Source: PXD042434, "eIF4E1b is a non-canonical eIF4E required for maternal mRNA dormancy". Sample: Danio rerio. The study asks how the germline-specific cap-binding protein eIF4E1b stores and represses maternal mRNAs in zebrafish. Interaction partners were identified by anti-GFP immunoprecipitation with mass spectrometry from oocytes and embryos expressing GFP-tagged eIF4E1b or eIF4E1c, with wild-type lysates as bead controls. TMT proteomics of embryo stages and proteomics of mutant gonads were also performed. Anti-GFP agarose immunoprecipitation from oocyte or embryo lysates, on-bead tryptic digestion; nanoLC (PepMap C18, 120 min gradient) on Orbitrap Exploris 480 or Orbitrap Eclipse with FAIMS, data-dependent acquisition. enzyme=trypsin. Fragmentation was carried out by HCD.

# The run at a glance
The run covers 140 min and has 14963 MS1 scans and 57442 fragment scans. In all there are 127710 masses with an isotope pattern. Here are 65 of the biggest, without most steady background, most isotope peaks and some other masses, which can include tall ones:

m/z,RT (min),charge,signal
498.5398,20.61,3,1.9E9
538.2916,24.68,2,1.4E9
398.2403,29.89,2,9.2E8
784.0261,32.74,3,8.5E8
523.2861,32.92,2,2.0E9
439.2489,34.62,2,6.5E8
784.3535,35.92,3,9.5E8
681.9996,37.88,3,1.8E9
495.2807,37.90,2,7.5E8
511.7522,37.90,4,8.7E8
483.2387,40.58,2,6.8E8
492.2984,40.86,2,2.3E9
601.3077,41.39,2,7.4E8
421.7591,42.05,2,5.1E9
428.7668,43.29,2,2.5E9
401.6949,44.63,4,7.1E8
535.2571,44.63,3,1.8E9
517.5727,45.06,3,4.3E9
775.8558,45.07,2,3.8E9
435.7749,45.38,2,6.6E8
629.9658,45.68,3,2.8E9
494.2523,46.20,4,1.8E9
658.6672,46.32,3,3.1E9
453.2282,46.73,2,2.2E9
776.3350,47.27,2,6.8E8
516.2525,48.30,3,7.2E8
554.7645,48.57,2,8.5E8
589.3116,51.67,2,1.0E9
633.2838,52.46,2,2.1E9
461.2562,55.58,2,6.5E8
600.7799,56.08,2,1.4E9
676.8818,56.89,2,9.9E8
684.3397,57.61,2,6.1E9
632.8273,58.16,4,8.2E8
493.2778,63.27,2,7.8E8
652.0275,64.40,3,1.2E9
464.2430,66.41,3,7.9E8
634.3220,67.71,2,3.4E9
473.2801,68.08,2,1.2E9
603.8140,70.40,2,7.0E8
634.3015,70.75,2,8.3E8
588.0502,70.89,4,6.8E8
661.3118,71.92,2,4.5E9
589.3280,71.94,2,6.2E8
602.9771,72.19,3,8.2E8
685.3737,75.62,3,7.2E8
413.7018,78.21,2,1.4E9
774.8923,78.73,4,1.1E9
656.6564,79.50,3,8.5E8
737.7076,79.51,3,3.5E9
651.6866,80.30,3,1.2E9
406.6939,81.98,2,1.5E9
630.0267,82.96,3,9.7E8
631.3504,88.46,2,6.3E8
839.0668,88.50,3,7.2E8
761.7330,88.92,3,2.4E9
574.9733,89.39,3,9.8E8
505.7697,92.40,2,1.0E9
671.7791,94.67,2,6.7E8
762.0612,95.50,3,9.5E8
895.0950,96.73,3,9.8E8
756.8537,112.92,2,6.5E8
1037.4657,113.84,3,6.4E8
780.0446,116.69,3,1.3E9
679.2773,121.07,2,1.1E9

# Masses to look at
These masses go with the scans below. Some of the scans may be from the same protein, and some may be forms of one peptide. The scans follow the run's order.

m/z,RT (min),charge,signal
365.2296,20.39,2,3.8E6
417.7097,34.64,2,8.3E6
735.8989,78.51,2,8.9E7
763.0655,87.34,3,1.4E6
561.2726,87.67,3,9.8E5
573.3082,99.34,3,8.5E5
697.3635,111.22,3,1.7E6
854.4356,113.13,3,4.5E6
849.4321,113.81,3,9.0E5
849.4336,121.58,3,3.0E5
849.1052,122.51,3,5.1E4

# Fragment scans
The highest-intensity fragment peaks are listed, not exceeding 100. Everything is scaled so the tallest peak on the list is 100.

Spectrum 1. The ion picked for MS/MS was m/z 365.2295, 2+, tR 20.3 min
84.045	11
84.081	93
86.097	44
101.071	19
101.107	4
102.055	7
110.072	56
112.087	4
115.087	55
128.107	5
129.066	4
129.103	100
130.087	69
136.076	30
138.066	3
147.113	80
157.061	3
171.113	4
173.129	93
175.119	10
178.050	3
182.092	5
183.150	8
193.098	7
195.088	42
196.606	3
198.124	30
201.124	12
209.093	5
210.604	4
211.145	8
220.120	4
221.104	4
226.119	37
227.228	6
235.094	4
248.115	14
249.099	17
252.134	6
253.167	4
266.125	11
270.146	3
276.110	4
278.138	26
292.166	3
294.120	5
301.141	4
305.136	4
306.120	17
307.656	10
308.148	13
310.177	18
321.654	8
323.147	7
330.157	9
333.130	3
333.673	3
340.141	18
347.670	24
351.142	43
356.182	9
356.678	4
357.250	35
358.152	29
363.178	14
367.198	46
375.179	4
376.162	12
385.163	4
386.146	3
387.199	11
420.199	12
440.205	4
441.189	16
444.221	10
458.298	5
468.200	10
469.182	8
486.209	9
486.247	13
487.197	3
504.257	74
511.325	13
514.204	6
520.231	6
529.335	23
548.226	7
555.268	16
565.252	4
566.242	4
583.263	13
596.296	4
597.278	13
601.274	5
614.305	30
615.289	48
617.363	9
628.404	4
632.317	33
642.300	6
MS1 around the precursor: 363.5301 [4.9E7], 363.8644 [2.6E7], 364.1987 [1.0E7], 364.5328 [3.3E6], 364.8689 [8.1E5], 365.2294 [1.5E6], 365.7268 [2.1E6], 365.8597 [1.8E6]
Candidate: TVATPIK
Confidence: 0.98
Ion assignments:
ion	m/z
y1	147.113
y3	357.250
y4	458.298
y5	529.335
y6	628.404
b2	201.124
y1-H2O	129.103
y1-NH3	130.087
y5-H2O	511.325
a2	173.129
int. ATP-H2O	252.134
int. ATP	270.146
immonium K-NH3	84.081
immonium L/I	86.097
immonium K	101.107

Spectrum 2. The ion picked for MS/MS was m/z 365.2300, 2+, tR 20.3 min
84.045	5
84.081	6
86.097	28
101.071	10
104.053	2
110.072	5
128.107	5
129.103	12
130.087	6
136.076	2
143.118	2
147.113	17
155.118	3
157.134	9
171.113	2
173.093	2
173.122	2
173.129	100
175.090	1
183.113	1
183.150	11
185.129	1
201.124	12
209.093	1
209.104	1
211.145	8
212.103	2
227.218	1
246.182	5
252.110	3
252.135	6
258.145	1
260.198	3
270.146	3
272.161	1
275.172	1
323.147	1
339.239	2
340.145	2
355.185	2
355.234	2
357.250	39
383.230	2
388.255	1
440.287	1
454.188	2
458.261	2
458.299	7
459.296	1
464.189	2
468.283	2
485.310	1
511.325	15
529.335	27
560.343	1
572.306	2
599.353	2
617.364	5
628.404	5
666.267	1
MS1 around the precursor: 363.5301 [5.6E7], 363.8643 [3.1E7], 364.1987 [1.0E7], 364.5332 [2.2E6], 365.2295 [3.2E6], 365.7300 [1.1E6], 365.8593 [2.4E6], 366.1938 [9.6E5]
Same precursor as scan 1 and at about the same time. Recurring here: scan 1's b2, y1, y3, y4, y5 and y6.
Candidate: TVATPIK
Confidence: 0.99
Ion assignments:
ion	m/z
y1	147.113
y2	260.198
y3	357.250
y4	458.299
y5	529.335
y6	628.404
b2	201.124
b3	272.161
y1-H2O	129.103
y1-NH3	130.087
y3-H2O	339.239
y4-H2O	440.287
y5-H2O	511.325
b2-H2O	183.113
a2	173.129
int. AT	173.093
int. PI-CO	183.150
int. PI	211.145
int. ATP-H2O	252.135
int. ATP	270.146
int. ATPI	383.230
immonium K-NH3	84.081
immonium L/I	86.097
Likely also present: LGTALQK, 2+, precursor 365.73. Ions: b2 171.113, y2 275.172, y3 388.255, y4 459.296, y5 560.343, y6 617.364

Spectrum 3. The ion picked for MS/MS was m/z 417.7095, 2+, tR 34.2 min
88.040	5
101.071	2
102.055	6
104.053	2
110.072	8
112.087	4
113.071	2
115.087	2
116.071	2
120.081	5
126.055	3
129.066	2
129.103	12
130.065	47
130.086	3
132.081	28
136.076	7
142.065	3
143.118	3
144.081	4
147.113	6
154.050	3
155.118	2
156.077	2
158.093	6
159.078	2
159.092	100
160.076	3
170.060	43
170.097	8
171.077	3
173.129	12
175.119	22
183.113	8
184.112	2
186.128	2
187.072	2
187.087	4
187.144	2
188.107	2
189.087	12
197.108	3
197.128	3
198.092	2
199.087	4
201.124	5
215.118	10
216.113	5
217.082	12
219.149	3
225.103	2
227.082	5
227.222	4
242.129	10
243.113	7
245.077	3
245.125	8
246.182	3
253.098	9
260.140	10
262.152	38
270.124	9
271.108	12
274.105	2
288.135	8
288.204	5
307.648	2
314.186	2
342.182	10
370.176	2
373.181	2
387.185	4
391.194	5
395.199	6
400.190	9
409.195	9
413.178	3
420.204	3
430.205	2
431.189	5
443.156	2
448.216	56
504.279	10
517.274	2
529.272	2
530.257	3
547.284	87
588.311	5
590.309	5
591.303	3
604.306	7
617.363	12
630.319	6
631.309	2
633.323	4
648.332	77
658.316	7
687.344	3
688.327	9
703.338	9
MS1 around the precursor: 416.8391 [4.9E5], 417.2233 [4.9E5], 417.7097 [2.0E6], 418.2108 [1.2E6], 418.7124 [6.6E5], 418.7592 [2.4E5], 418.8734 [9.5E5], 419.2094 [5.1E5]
Candidate: WTVGESR
Confidence: 0.99
Ion assignments:
ion	m/z
y1	175.119
y2	262.152
y3	391.194
y4	448.216
y5	547.284
y6	648.332
b2	288.135
y1-NH3	158.093
y2-NH3	245.125
y3-H2O	373.181
y4-H2O	430.205
y4-NH3	431.189
y5-H2O	529.272
y5-NH3	530.257
y6-H2O	630.319
y6-NH3	631.309
b2-H2O	270.124
a2	260.140
prec-NH3++	409.195
int. GE-CO	159.078
int. TV-CO	173.129
int. TV-H2O	183.113
int. GE	187.072
int. ES-CO	189.087
int. TV	201.124
int. ES	217.082
int. GES	274.105
int. TVGE	387.185
immonium E	102.055
immonium R-NH3	112.087
immonium W	159.092

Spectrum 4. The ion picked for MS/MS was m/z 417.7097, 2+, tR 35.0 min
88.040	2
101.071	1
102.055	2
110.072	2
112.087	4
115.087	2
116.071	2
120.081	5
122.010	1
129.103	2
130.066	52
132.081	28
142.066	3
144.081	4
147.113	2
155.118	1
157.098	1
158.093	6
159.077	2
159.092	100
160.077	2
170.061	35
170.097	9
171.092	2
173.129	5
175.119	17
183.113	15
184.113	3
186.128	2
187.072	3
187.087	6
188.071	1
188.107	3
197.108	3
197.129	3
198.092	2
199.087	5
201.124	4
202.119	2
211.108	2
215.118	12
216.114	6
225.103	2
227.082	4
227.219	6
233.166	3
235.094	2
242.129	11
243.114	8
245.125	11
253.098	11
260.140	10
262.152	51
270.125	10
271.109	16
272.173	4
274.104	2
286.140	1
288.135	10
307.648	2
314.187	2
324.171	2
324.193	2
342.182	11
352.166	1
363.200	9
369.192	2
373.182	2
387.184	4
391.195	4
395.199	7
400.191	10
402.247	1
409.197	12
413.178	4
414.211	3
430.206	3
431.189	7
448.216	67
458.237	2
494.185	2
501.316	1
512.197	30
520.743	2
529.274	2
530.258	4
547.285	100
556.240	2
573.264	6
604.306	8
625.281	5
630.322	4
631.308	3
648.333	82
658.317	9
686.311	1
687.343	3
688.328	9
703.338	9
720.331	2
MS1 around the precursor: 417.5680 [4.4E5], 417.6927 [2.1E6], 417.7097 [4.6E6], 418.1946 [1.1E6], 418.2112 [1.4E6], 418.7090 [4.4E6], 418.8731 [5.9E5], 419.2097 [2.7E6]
The same precursor as scan 3. The peaks in common include that scan's b2, y1, y2, y3, y4, y5 and y6.
Candidate: WTVGESR
Confidence: 0.99
Ion assignments:
ion	m/z
y1	175.119
y2	262.152
y3	391.195
y4	448.216
y5	547.285
y6	648.333
b2	288.135
b5	573.264
y1-NH3	158.093
y2-NH3	245.125
y3-H2O	373.182
y4-H2O	430.206
y4-NH3	431.189
y5-H2O	529.274
y5-NH3	530.258
y6-H2O	630.322
y6-NH3	631.308
b2-H2O	270.125
b3-H2O	369.192
a2	260.140
prec-NH3++	409.197
int. VG-CO	129.103
int. VG	157.098
int. GE-CO	159.077
int. TV-CO	173.129
int. TV-H2O	183.113
int. GE	187.072
int. TV	201.124
int. GES	274.104
int. VGE	286.140
immonium E	102.055
immonium R-NH3	112.087
immonium W	159.092

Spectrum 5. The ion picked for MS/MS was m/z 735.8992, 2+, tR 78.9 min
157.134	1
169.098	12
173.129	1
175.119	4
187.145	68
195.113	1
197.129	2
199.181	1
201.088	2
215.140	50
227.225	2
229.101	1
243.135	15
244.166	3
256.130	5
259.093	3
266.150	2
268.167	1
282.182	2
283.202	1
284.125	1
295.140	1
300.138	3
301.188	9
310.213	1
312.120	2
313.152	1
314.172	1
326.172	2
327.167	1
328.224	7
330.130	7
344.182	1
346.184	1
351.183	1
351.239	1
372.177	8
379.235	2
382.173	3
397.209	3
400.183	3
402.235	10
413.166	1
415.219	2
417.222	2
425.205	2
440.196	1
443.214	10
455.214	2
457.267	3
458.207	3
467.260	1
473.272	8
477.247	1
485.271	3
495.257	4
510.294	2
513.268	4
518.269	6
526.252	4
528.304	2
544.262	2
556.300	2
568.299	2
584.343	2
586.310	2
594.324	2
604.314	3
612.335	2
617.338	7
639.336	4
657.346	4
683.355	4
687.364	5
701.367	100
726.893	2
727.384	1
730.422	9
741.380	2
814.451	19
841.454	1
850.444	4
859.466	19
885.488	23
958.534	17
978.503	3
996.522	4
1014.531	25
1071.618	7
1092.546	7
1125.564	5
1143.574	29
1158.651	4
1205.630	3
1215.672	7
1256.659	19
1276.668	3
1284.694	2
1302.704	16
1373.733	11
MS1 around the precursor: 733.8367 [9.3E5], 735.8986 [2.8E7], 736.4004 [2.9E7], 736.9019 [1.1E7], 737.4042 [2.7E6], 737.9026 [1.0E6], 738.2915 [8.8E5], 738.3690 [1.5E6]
Candidate: PASGSLVELVTANGR
Confidence: 0.99
Ion assignments:
ion	m/z
y1	175.119
y3	346.184
y4	417.222
y5	518.269
y6	617.338
y7	730.422
y8	859.466
y9	958.534
y10	1071.618
y11	1158.651
y12	1215.672
y13	1302.704
y14	1373.733
b2	169.098
b3	256.130
b4	313.152
b5	400.183
b6	513.268
b7	612.335
b8	741.380
y8-H2O	841.454
y13-H2O	1284.694
b4-H2O	295.140
b5-H2O	382.173
b6-H2O	495.257
b7-H2O	594.324
a6	485.271
a7	584.343
prec-H2O++	726.893
prec-NH3++	727.384
Likely also present: TIIEEAIPMATGPK, 2+, precursor 735.90. Ions: b2 215.140, y2 244.166, y3 301.188, b3 328.224, y4 402.235, b4 457.267, y5 473.272, b5 586.310, y6 604.314, b6 657.346, y7 701.367, y8 814.451, y9 885.488, y10 1014.531, y11 1143.574, y12 1256.659

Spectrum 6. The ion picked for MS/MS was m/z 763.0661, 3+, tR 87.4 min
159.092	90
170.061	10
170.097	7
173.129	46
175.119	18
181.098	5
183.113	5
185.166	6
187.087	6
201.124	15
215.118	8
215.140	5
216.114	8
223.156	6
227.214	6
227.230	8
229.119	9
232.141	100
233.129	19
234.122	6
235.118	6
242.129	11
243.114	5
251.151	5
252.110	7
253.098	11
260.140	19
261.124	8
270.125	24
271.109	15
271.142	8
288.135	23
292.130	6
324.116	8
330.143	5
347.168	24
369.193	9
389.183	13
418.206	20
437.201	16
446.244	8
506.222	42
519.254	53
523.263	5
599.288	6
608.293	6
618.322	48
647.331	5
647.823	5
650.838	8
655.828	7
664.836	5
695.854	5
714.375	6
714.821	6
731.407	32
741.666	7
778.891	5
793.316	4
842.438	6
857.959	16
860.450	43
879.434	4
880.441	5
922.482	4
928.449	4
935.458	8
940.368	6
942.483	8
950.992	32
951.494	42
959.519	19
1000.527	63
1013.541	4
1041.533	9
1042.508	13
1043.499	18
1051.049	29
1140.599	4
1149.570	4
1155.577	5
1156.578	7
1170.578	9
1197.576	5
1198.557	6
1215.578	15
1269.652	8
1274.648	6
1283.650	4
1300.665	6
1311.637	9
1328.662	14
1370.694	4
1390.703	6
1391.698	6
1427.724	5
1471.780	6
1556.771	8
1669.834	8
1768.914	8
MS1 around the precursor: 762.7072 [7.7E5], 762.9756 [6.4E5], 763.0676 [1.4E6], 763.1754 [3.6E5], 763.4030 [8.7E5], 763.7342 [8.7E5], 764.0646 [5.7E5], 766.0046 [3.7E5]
Candidate: WTVGESRPASGSLVELVTAN[Deamidated]GR
Confidence: 0.99
Ion assignments:
ion	m/z
y1	175.119
y2	232.141
y3	347.168
y4	418.206
y5	519.254
y6	618.322
y7	731.407
y8	860.450
y9	959.519
y15	1471.780
y17++	857.959
y18++	922.482
y19++	950.992
y20++	1000.527
y21++	1051.049
b2	288.135
b12	1215.578
b12++	608.293
b13	1328.662
b13++	664.836
b14	1427.724
b14++	714.375
b15	1556.771
b15++	778.891
b17	1768.914
y3-NH3	330.143
y8-H2O	842.438
y9-NH3	942.483
b2-H2O	270.125
b3-H2O	369.193
b12-H2O	1197.576
b12-NH3	1198.557
b12-H2O++	599.288
b13-NH3	1311.637
b13-H2O++	655.828
a2	260.140
a13	1300.665
int. TV-CO	173.129
int. TV-H2O	183.113
int. TV	201.124
int. VE	229.119
immonium W	159.092
y19++ iso1	951.494

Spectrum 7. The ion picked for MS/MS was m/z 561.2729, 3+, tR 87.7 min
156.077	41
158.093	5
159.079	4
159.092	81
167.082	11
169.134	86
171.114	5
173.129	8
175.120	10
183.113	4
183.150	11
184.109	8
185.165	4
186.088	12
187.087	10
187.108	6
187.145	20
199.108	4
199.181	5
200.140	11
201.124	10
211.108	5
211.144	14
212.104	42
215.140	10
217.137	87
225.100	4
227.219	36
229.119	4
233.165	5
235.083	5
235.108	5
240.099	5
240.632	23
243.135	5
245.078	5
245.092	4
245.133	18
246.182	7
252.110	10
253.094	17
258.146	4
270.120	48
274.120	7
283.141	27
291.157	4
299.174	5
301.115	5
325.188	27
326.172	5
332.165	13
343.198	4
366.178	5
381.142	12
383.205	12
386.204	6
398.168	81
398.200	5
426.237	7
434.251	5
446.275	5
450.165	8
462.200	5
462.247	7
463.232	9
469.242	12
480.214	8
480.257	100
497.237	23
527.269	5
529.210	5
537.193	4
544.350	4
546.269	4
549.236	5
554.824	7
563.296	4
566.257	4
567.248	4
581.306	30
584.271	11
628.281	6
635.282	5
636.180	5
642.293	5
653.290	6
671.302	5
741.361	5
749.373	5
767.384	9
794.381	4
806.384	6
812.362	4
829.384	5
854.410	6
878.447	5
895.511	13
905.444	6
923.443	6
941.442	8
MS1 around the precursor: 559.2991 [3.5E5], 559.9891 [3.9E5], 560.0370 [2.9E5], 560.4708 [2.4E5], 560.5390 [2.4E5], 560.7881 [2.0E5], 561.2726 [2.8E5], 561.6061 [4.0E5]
Candidate: IMPNADVSSWTPLNH
Confidence: 0.99
Ion assignments:
ion	m/z
y1	156.077
y2	270.120
y3	383.205
y4	480.257
y4++	240.632
y5	581.306
y5++	291.157
y6	767.384
y7	854.410
y8	941.442
b2	245.133
b5	527.269
b6	642.293
b7	741.361
y2-H2O	252.110
y2-NH3	253.094
y3-NH3	366.178
y4-H2O	462.247
y4-NH3	463.232
y5-H2O	563.296
y6-H2O	749.373
y8-H2O	923.443
a2	217.137
int. PNA	283.141
int. NAD	301.115
int. PLN	325.188
int. PNAD	398.168
int. TPLN	426.237
int. SSWT	462.200
int. PNADV	497.237
int. PNADVS	584.271
immonium W	159.092

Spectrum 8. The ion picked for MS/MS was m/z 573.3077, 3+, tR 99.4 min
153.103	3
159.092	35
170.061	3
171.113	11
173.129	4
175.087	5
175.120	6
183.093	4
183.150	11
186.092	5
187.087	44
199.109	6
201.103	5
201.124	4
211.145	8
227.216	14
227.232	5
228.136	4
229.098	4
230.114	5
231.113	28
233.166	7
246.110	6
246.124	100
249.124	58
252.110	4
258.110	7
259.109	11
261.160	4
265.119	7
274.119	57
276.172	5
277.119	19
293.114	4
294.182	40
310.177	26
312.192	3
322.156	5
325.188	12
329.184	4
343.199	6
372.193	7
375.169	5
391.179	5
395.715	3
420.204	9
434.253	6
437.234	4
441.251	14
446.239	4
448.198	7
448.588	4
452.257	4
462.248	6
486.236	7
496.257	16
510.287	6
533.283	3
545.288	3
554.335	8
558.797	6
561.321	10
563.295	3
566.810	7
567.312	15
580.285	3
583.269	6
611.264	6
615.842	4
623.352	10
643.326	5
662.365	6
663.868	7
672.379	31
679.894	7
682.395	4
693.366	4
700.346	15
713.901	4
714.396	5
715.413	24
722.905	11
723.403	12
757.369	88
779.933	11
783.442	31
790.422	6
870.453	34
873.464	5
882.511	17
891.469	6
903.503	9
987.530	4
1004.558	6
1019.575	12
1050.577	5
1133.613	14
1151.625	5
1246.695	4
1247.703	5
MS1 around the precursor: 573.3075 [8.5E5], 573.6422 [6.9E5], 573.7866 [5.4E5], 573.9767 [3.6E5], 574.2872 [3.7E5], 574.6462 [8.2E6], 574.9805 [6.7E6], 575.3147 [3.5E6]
Candidate: SWTPLNHVTQLFFK
Confidence: 0.99
Ion assignments:
ion	m/z
y2	294.182
y3	441.251
y4	554.335
y5	682.395
y6	783.442
y7	882.511
y8	1019.575
y8++	510.287
y9	1133.613
y9++	567.312
y10	1246.695
y11++	672.379
y11+++	448.588
y12++	722.905
b2	274.119
b3	375.169
y2-H2O	276.172
y9-NH3++	558.797
y11-NH3++	663.868
y12-H2O++	713.901
y12-NH3++	714.396
a2	246.124
int. TPL	312.192
int. PLN	325.188
int. VTQ	329.184
int. TQL	343.199
int. PLNH	462.248
int. PLNHVT	662.365
immonium W	159.092
y12++ iso1	723.403
y10 iso1	1247.703

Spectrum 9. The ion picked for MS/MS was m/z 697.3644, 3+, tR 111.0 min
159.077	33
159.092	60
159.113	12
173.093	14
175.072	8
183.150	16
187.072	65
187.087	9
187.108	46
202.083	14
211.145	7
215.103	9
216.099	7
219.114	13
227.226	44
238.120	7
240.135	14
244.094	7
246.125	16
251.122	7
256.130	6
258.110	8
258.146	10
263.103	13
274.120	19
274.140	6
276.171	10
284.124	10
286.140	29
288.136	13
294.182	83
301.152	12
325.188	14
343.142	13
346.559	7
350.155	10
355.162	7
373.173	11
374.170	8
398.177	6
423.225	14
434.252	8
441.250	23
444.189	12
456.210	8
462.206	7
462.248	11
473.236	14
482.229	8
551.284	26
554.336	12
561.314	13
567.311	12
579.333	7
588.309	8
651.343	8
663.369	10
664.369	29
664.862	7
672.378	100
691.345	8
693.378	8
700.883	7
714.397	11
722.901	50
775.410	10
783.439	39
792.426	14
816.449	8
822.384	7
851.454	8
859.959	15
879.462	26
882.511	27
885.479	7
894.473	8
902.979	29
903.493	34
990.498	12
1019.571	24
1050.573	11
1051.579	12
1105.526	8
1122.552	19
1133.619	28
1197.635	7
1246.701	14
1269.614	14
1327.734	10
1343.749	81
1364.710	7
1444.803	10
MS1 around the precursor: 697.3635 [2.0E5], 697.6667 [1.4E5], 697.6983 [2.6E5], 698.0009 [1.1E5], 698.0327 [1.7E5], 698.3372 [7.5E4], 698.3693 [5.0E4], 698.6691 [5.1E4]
Against scan 8, the neutral mass is about 372.17 Da heavier. Shared peaks include scan 8's y6, y7, y8, y9, y9++, y10, y11++ and y12++.
Candidate: ADVSSWTPLNHVTQLFFK
Confidence: 0.99
Ion assignments:
ion	m/z
y2	294.182
y3	441.250
y4	554.336
y6	783.439
y7	882.511
y8	1019.571
y9	1133.619
y9++	567.311
y10	1246.701
y11	1343.749
y11++	672.378
y12	1444.803
y12++	722.901
y15++	902.979
b2	187.072
b3	286.140
b4	373.173
y2-H2O	276.171
y11-H2O++	663.369
y12-NH3++	714.397
b4-H2O	355.162
a2	159.077
a3	258.146
int. VS-CO	159.113
int. SS	175.072
int. PL-CO	183.150
int. VS	187.108
int. PL	211.145
int. DV	215.103
int. SW-CO	246.125
int. VSS-H2O	256.130
int. SW	274.120
int. VSS	274.140
int. WT	288.136
int. PLN	325.188
int. PLNH	462.248
int. PLNHV	561.314
immonium W	159.092

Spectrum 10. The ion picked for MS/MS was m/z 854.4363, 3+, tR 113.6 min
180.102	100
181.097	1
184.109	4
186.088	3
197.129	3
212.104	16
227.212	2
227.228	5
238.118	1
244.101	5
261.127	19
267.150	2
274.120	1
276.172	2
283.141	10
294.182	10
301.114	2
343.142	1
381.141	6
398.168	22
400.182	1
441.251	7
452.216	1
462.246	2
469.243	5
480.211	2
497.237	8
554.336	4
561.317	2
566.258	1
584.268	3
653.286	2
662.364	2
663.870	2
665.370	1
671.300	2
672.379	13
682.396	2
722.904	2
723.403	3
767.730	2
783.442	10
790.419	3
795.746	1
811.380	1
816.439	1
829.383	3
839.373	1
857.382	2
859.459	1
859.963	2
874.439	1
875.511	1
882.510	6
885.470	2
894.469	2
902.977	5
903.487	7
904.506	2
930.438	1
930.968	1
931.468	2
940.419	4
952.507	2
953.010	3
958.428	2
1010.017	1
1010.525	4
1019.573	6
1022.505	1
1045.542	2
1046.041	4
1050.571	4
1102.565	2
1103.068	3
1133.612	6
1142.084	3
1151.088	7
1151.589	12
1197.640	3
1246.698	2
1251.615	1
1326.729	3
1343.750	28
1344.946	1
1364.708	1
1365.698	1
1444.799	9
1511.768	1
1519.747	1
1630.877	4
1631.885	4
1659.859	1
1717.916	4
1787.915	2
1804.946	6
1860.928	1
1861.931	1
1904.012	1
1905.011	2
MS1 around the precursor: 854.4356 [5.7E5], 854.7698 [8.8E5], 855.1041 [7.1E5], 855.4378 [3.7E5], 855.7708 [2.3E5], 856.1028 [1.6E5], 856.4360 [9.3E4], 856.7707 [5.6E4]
Compared with scan 9, this peptide measures about 471.22 Da heavier. The peaks in common include scan 9's y8, y9, y10, y11, y11++, y12, y12++ and y15++.
Candidate: IM[Oxidation]PNADVSSWTPLNHVTQLFFK
Confidence: 0.99
Ion assignments:
ion	m/z
y2	294.182
y3	441.251
y4	554.336
y5	682.396
y6	783.442
y7	882.510
y8	1019.573
y9	1133.612
y10	1246.698
y11	1343.750
y11++	672.379
y12	1444.799
y12++	722.904
y13	1630.877
y14	1717.916
y14++	859.459
y15	1804.946
y15++	902.977
y16	1904.012
y16++	952.507
y17++	1010.017
y18++	1045.542
y19++	1102.565
y20++	1151.088
y20+++	767.730
b2	261.127
y2-H2O	276.172
y5-NH3	665.370
y11-NH3	1326.729
y11-NH3++	663.870
y15-NH3	1787.915
y15-NH3++	894.469
y20-H2O++	1142.084
b2-CH4SO	197.129
int. PNA	283.141
int. NAD	301.114
int. PNAD	398.168
int. NADV	400.182
int. PLNH	462.246
int. PNADV	497.237
int. PLNHV	561.317
int. PNADVS	584.268
int. PLNHVT	662.364
y12++ iso1	723.403
y14++ iso1	859.963
y16++ iso1	953.010
y18++ iso1	1046.041
y19++ iso1	1103.068
y20++ iso1	1151.589
y13 iso1	1631.885
y16 iso1	1905.011

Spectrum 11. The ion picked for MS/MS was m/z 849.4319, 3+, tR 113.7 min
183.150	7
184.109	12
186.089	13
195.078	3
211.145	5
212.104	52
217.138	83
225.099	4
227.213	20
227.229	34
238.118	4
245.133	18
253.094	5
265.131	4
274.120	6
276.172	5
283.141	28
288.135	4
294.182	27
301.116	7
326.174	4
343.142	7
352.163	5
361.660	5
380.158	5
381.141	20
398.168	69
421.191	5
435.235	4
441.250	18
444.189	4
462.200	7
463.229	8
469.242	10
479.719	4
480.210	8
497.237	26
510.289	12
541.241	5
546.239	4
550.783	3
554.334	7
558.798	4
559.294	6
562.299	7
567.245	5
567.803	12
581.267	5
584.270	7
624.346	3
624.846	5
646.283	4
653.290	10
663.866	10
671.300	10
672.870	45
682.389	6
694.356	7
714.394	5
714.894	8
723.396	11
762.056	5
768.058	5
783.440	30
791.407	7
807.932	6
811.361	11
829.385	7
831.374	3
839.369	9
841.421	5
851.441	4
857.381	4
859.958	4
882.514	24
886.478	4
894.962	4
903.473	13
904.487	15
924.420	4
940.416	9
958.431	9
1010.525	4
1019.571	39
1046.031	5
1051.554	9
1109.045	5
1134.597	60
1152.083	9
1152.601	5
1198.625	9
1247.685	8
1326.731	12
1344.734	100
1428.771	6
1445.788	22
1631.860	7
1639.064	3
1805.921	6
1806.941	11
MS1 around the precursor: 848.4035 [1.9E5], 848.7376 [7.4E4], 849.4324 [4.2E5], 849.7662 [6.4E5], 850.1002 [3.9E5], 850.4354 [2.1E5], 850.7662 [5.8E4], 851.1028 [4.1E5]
Against scan 10, this peptide measures about 15.01 Da lighter. Recurring here: scan 10's y2, y3, y4, y5, y6, y7 and y8.
Candidate: IMPNADVSSWTPLN[Deamidated]HVTQLFFK
Confidence: 0.99
Ion assignments:
ion	m/z
y2	294.182
y3	441.250
y4	554.334
y5	682.389
y6	783.440
y7	882.514
y8	1019.571
y8++	510.289
y9	1134.597
y9++	567.803
y10	1247.685
y10++	624.346
y11	1344.734
y11++	672.870
y12	1445.788
y12++	723.396
y13	1631.860
y14++	859.958
y15	1805.921
y15++	903.473
y17++	1010.525
y18++	1046.031
y20+++	768.058
b2	245.133
y2-H2O	276.172
y9-H2O++	558.798
y9-NH3++	559.294
y11-H2O	1326.731
y11-H2O++	663.866
y12-NH3	1428.771
y12-H2O++	714.394
y13-NH3++	807.932
y14-NH3++	851.441
y15-NH3++	894.962
b8-NH3	811.361
a2	217.138
int. PL-CO	183.150
int. PN-CO	184.109
int. NA	186.089
int. PL	211.145
int. PN	212.104
int. N[Deamidated]H-CO	225.099
int. N[Deamidated]H	253.094
int. SW	274.120
int. PNA	283.141
int. WT	288.135
int. NAD	301.116
int. PLN[Deamidated]	326.174
int. MPN	343.142
int. N[Deamidated]HV	352.163
int. PNAD	398.168
int. SSWT	462.200
int. PLN[Deamidated]H	463.229
int. PNADV	497.237
int. PLN[Deamidated]HV	562.299
int. PNADVS	584.270
y10++ iso1	624.846
y12-H2O++ iso1	714.894

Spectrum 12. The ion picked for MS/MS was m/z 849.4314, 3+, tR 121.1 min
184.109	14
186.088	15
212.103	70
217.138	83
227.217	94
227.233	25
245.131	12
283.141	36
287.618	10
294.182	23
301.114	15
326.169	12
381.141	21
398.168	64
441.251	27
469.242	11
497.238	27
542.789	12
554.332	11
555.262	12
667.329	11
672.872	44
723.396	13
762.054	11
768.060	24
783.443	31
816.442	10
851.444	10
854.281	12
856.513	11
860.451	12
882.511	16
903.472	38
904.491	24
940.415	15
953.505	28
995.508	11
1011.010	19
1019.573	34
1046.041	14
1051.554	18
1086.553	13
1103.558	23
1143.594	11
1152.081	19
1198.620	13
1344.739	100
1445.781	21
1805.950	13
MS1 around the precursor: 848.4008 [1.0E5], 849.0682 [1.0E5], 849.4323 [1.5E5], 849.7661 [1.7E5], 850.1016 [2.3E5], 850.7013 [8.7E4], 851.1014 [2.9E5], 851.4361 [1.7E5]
The same precursor as scan 11, but 7 min later. Shared peaks include that scan's y11, y11++, y12, y12++, y15, y15++, y18++ and y20+++.
Candidate: IMPNADVSSWTPLN[Deamidated]HVTQLFFK
Confidence: 0.95
Ion assignments:
ion	m/z
y2	294.182
y3	441.251
y4	554.332
y6	783.443
y7	882.511
y8	1019.573
y11	1344.739
y11++	672.872
y12	1445.781
y12++	723.396
y13++	816.442
y15	1805.950
y15++	903.472
y18++	1046.041
y20+++	768.060
b2	245.131
y14-NH3++	851.444
a2	217.138
int. PN-CO	184.109
int. NA	186.088
int. PN	212.103
int. PNA	283.141
int. NAD	301.114
int. PNAD	398.168
int. PNADV	497.238

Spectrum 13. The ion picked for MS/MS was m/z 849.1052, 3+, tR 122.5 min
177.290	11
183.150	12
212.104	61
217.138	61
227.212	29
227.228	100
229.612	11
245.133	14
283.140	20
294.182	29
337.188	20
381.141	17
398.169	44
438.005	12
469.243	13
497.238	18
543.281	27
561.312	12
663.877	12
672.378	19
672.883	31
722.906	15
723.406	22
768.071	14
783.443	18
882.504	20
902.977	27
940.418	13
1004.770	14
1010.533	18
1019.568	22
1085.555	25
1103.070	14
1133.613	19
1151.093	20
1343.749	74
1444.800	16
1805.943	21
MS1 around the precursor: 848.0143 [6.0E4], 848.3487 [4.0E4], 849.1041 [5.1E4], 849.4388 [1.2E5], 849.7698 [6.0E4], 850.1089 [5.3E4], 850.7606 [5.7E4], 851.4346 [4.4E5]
Against scan 12, this peptide measures about 0.98 Da lighter. The peaks in common include scan 12's b2, y2, y6, y7 and y8. Shifted by that mass, divided by the ion's charge: that scan's y11 to 1343.749, y11++ to 672.378, y12 to 1444.800, y12++ to 722.906, y15++ to 902.977.
Candidate: IMPNADVSSWTPLNHVTQLFFK
Confidence: 0.90
Ion assignments:
ion	m/z
y2	294.182
y6	783.443
y7	882.504
y8	1019.568
y9	1133.613
y11	1343.749
y11++	672.378
y12	1444.800
y12++	722.906
y15++	902.977
y20++	1151.093
b2	245.133
a2	217.138
int. PNA	283.140
int. PNAD	398.169
int. PNADV	497.238
int. PLNHV	561.312
y11++ iso1	672.883
y12++ iso1	723.406

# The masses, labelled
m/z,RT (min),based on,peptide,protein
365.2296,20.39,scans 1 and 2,TVATPIK,qdprb.2
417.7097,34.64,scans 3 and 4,WTVGESR,qdprb.2
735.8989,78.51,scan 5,PASGSLVELVTANGR,qdprb.2
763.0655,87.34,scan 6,WTVGESRPASGSLVELVTAN[Deamidated]GR,qdprb.2
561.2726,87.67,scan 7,IMPNADVSSWTPLNH,qdprb.2
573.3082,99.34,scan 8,SWTPLNHVTQLFFK,qdprb.2
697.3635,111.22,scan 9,ADVSSWTPLNHVTQLFFK,qdprb.2
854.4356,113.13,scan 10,IM[Oxidation]PNADVSSWTPLNHVTQLFFK,qdprb.2
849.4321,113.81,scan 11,IMPNADVSSWTPLN[Deamidated]HVTQLFFK,qdprb.2
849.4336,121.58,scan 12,IMPNADVSSWTPLN[Deamidated]HVTQLFFK,qdprb.2
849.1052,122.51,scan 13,IMPNADVSSWTPLNHVTQLFFK,qdprb.2

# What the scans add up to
- Scans 1, 2, 3, 4, 5, 6, 7, 8, 9, 10, 11, 12 and 13: 8 peptides of Dihydropteridine reductase (qdprb.2, F1REK5). These scans cover residues 205-255 of its 257 residues.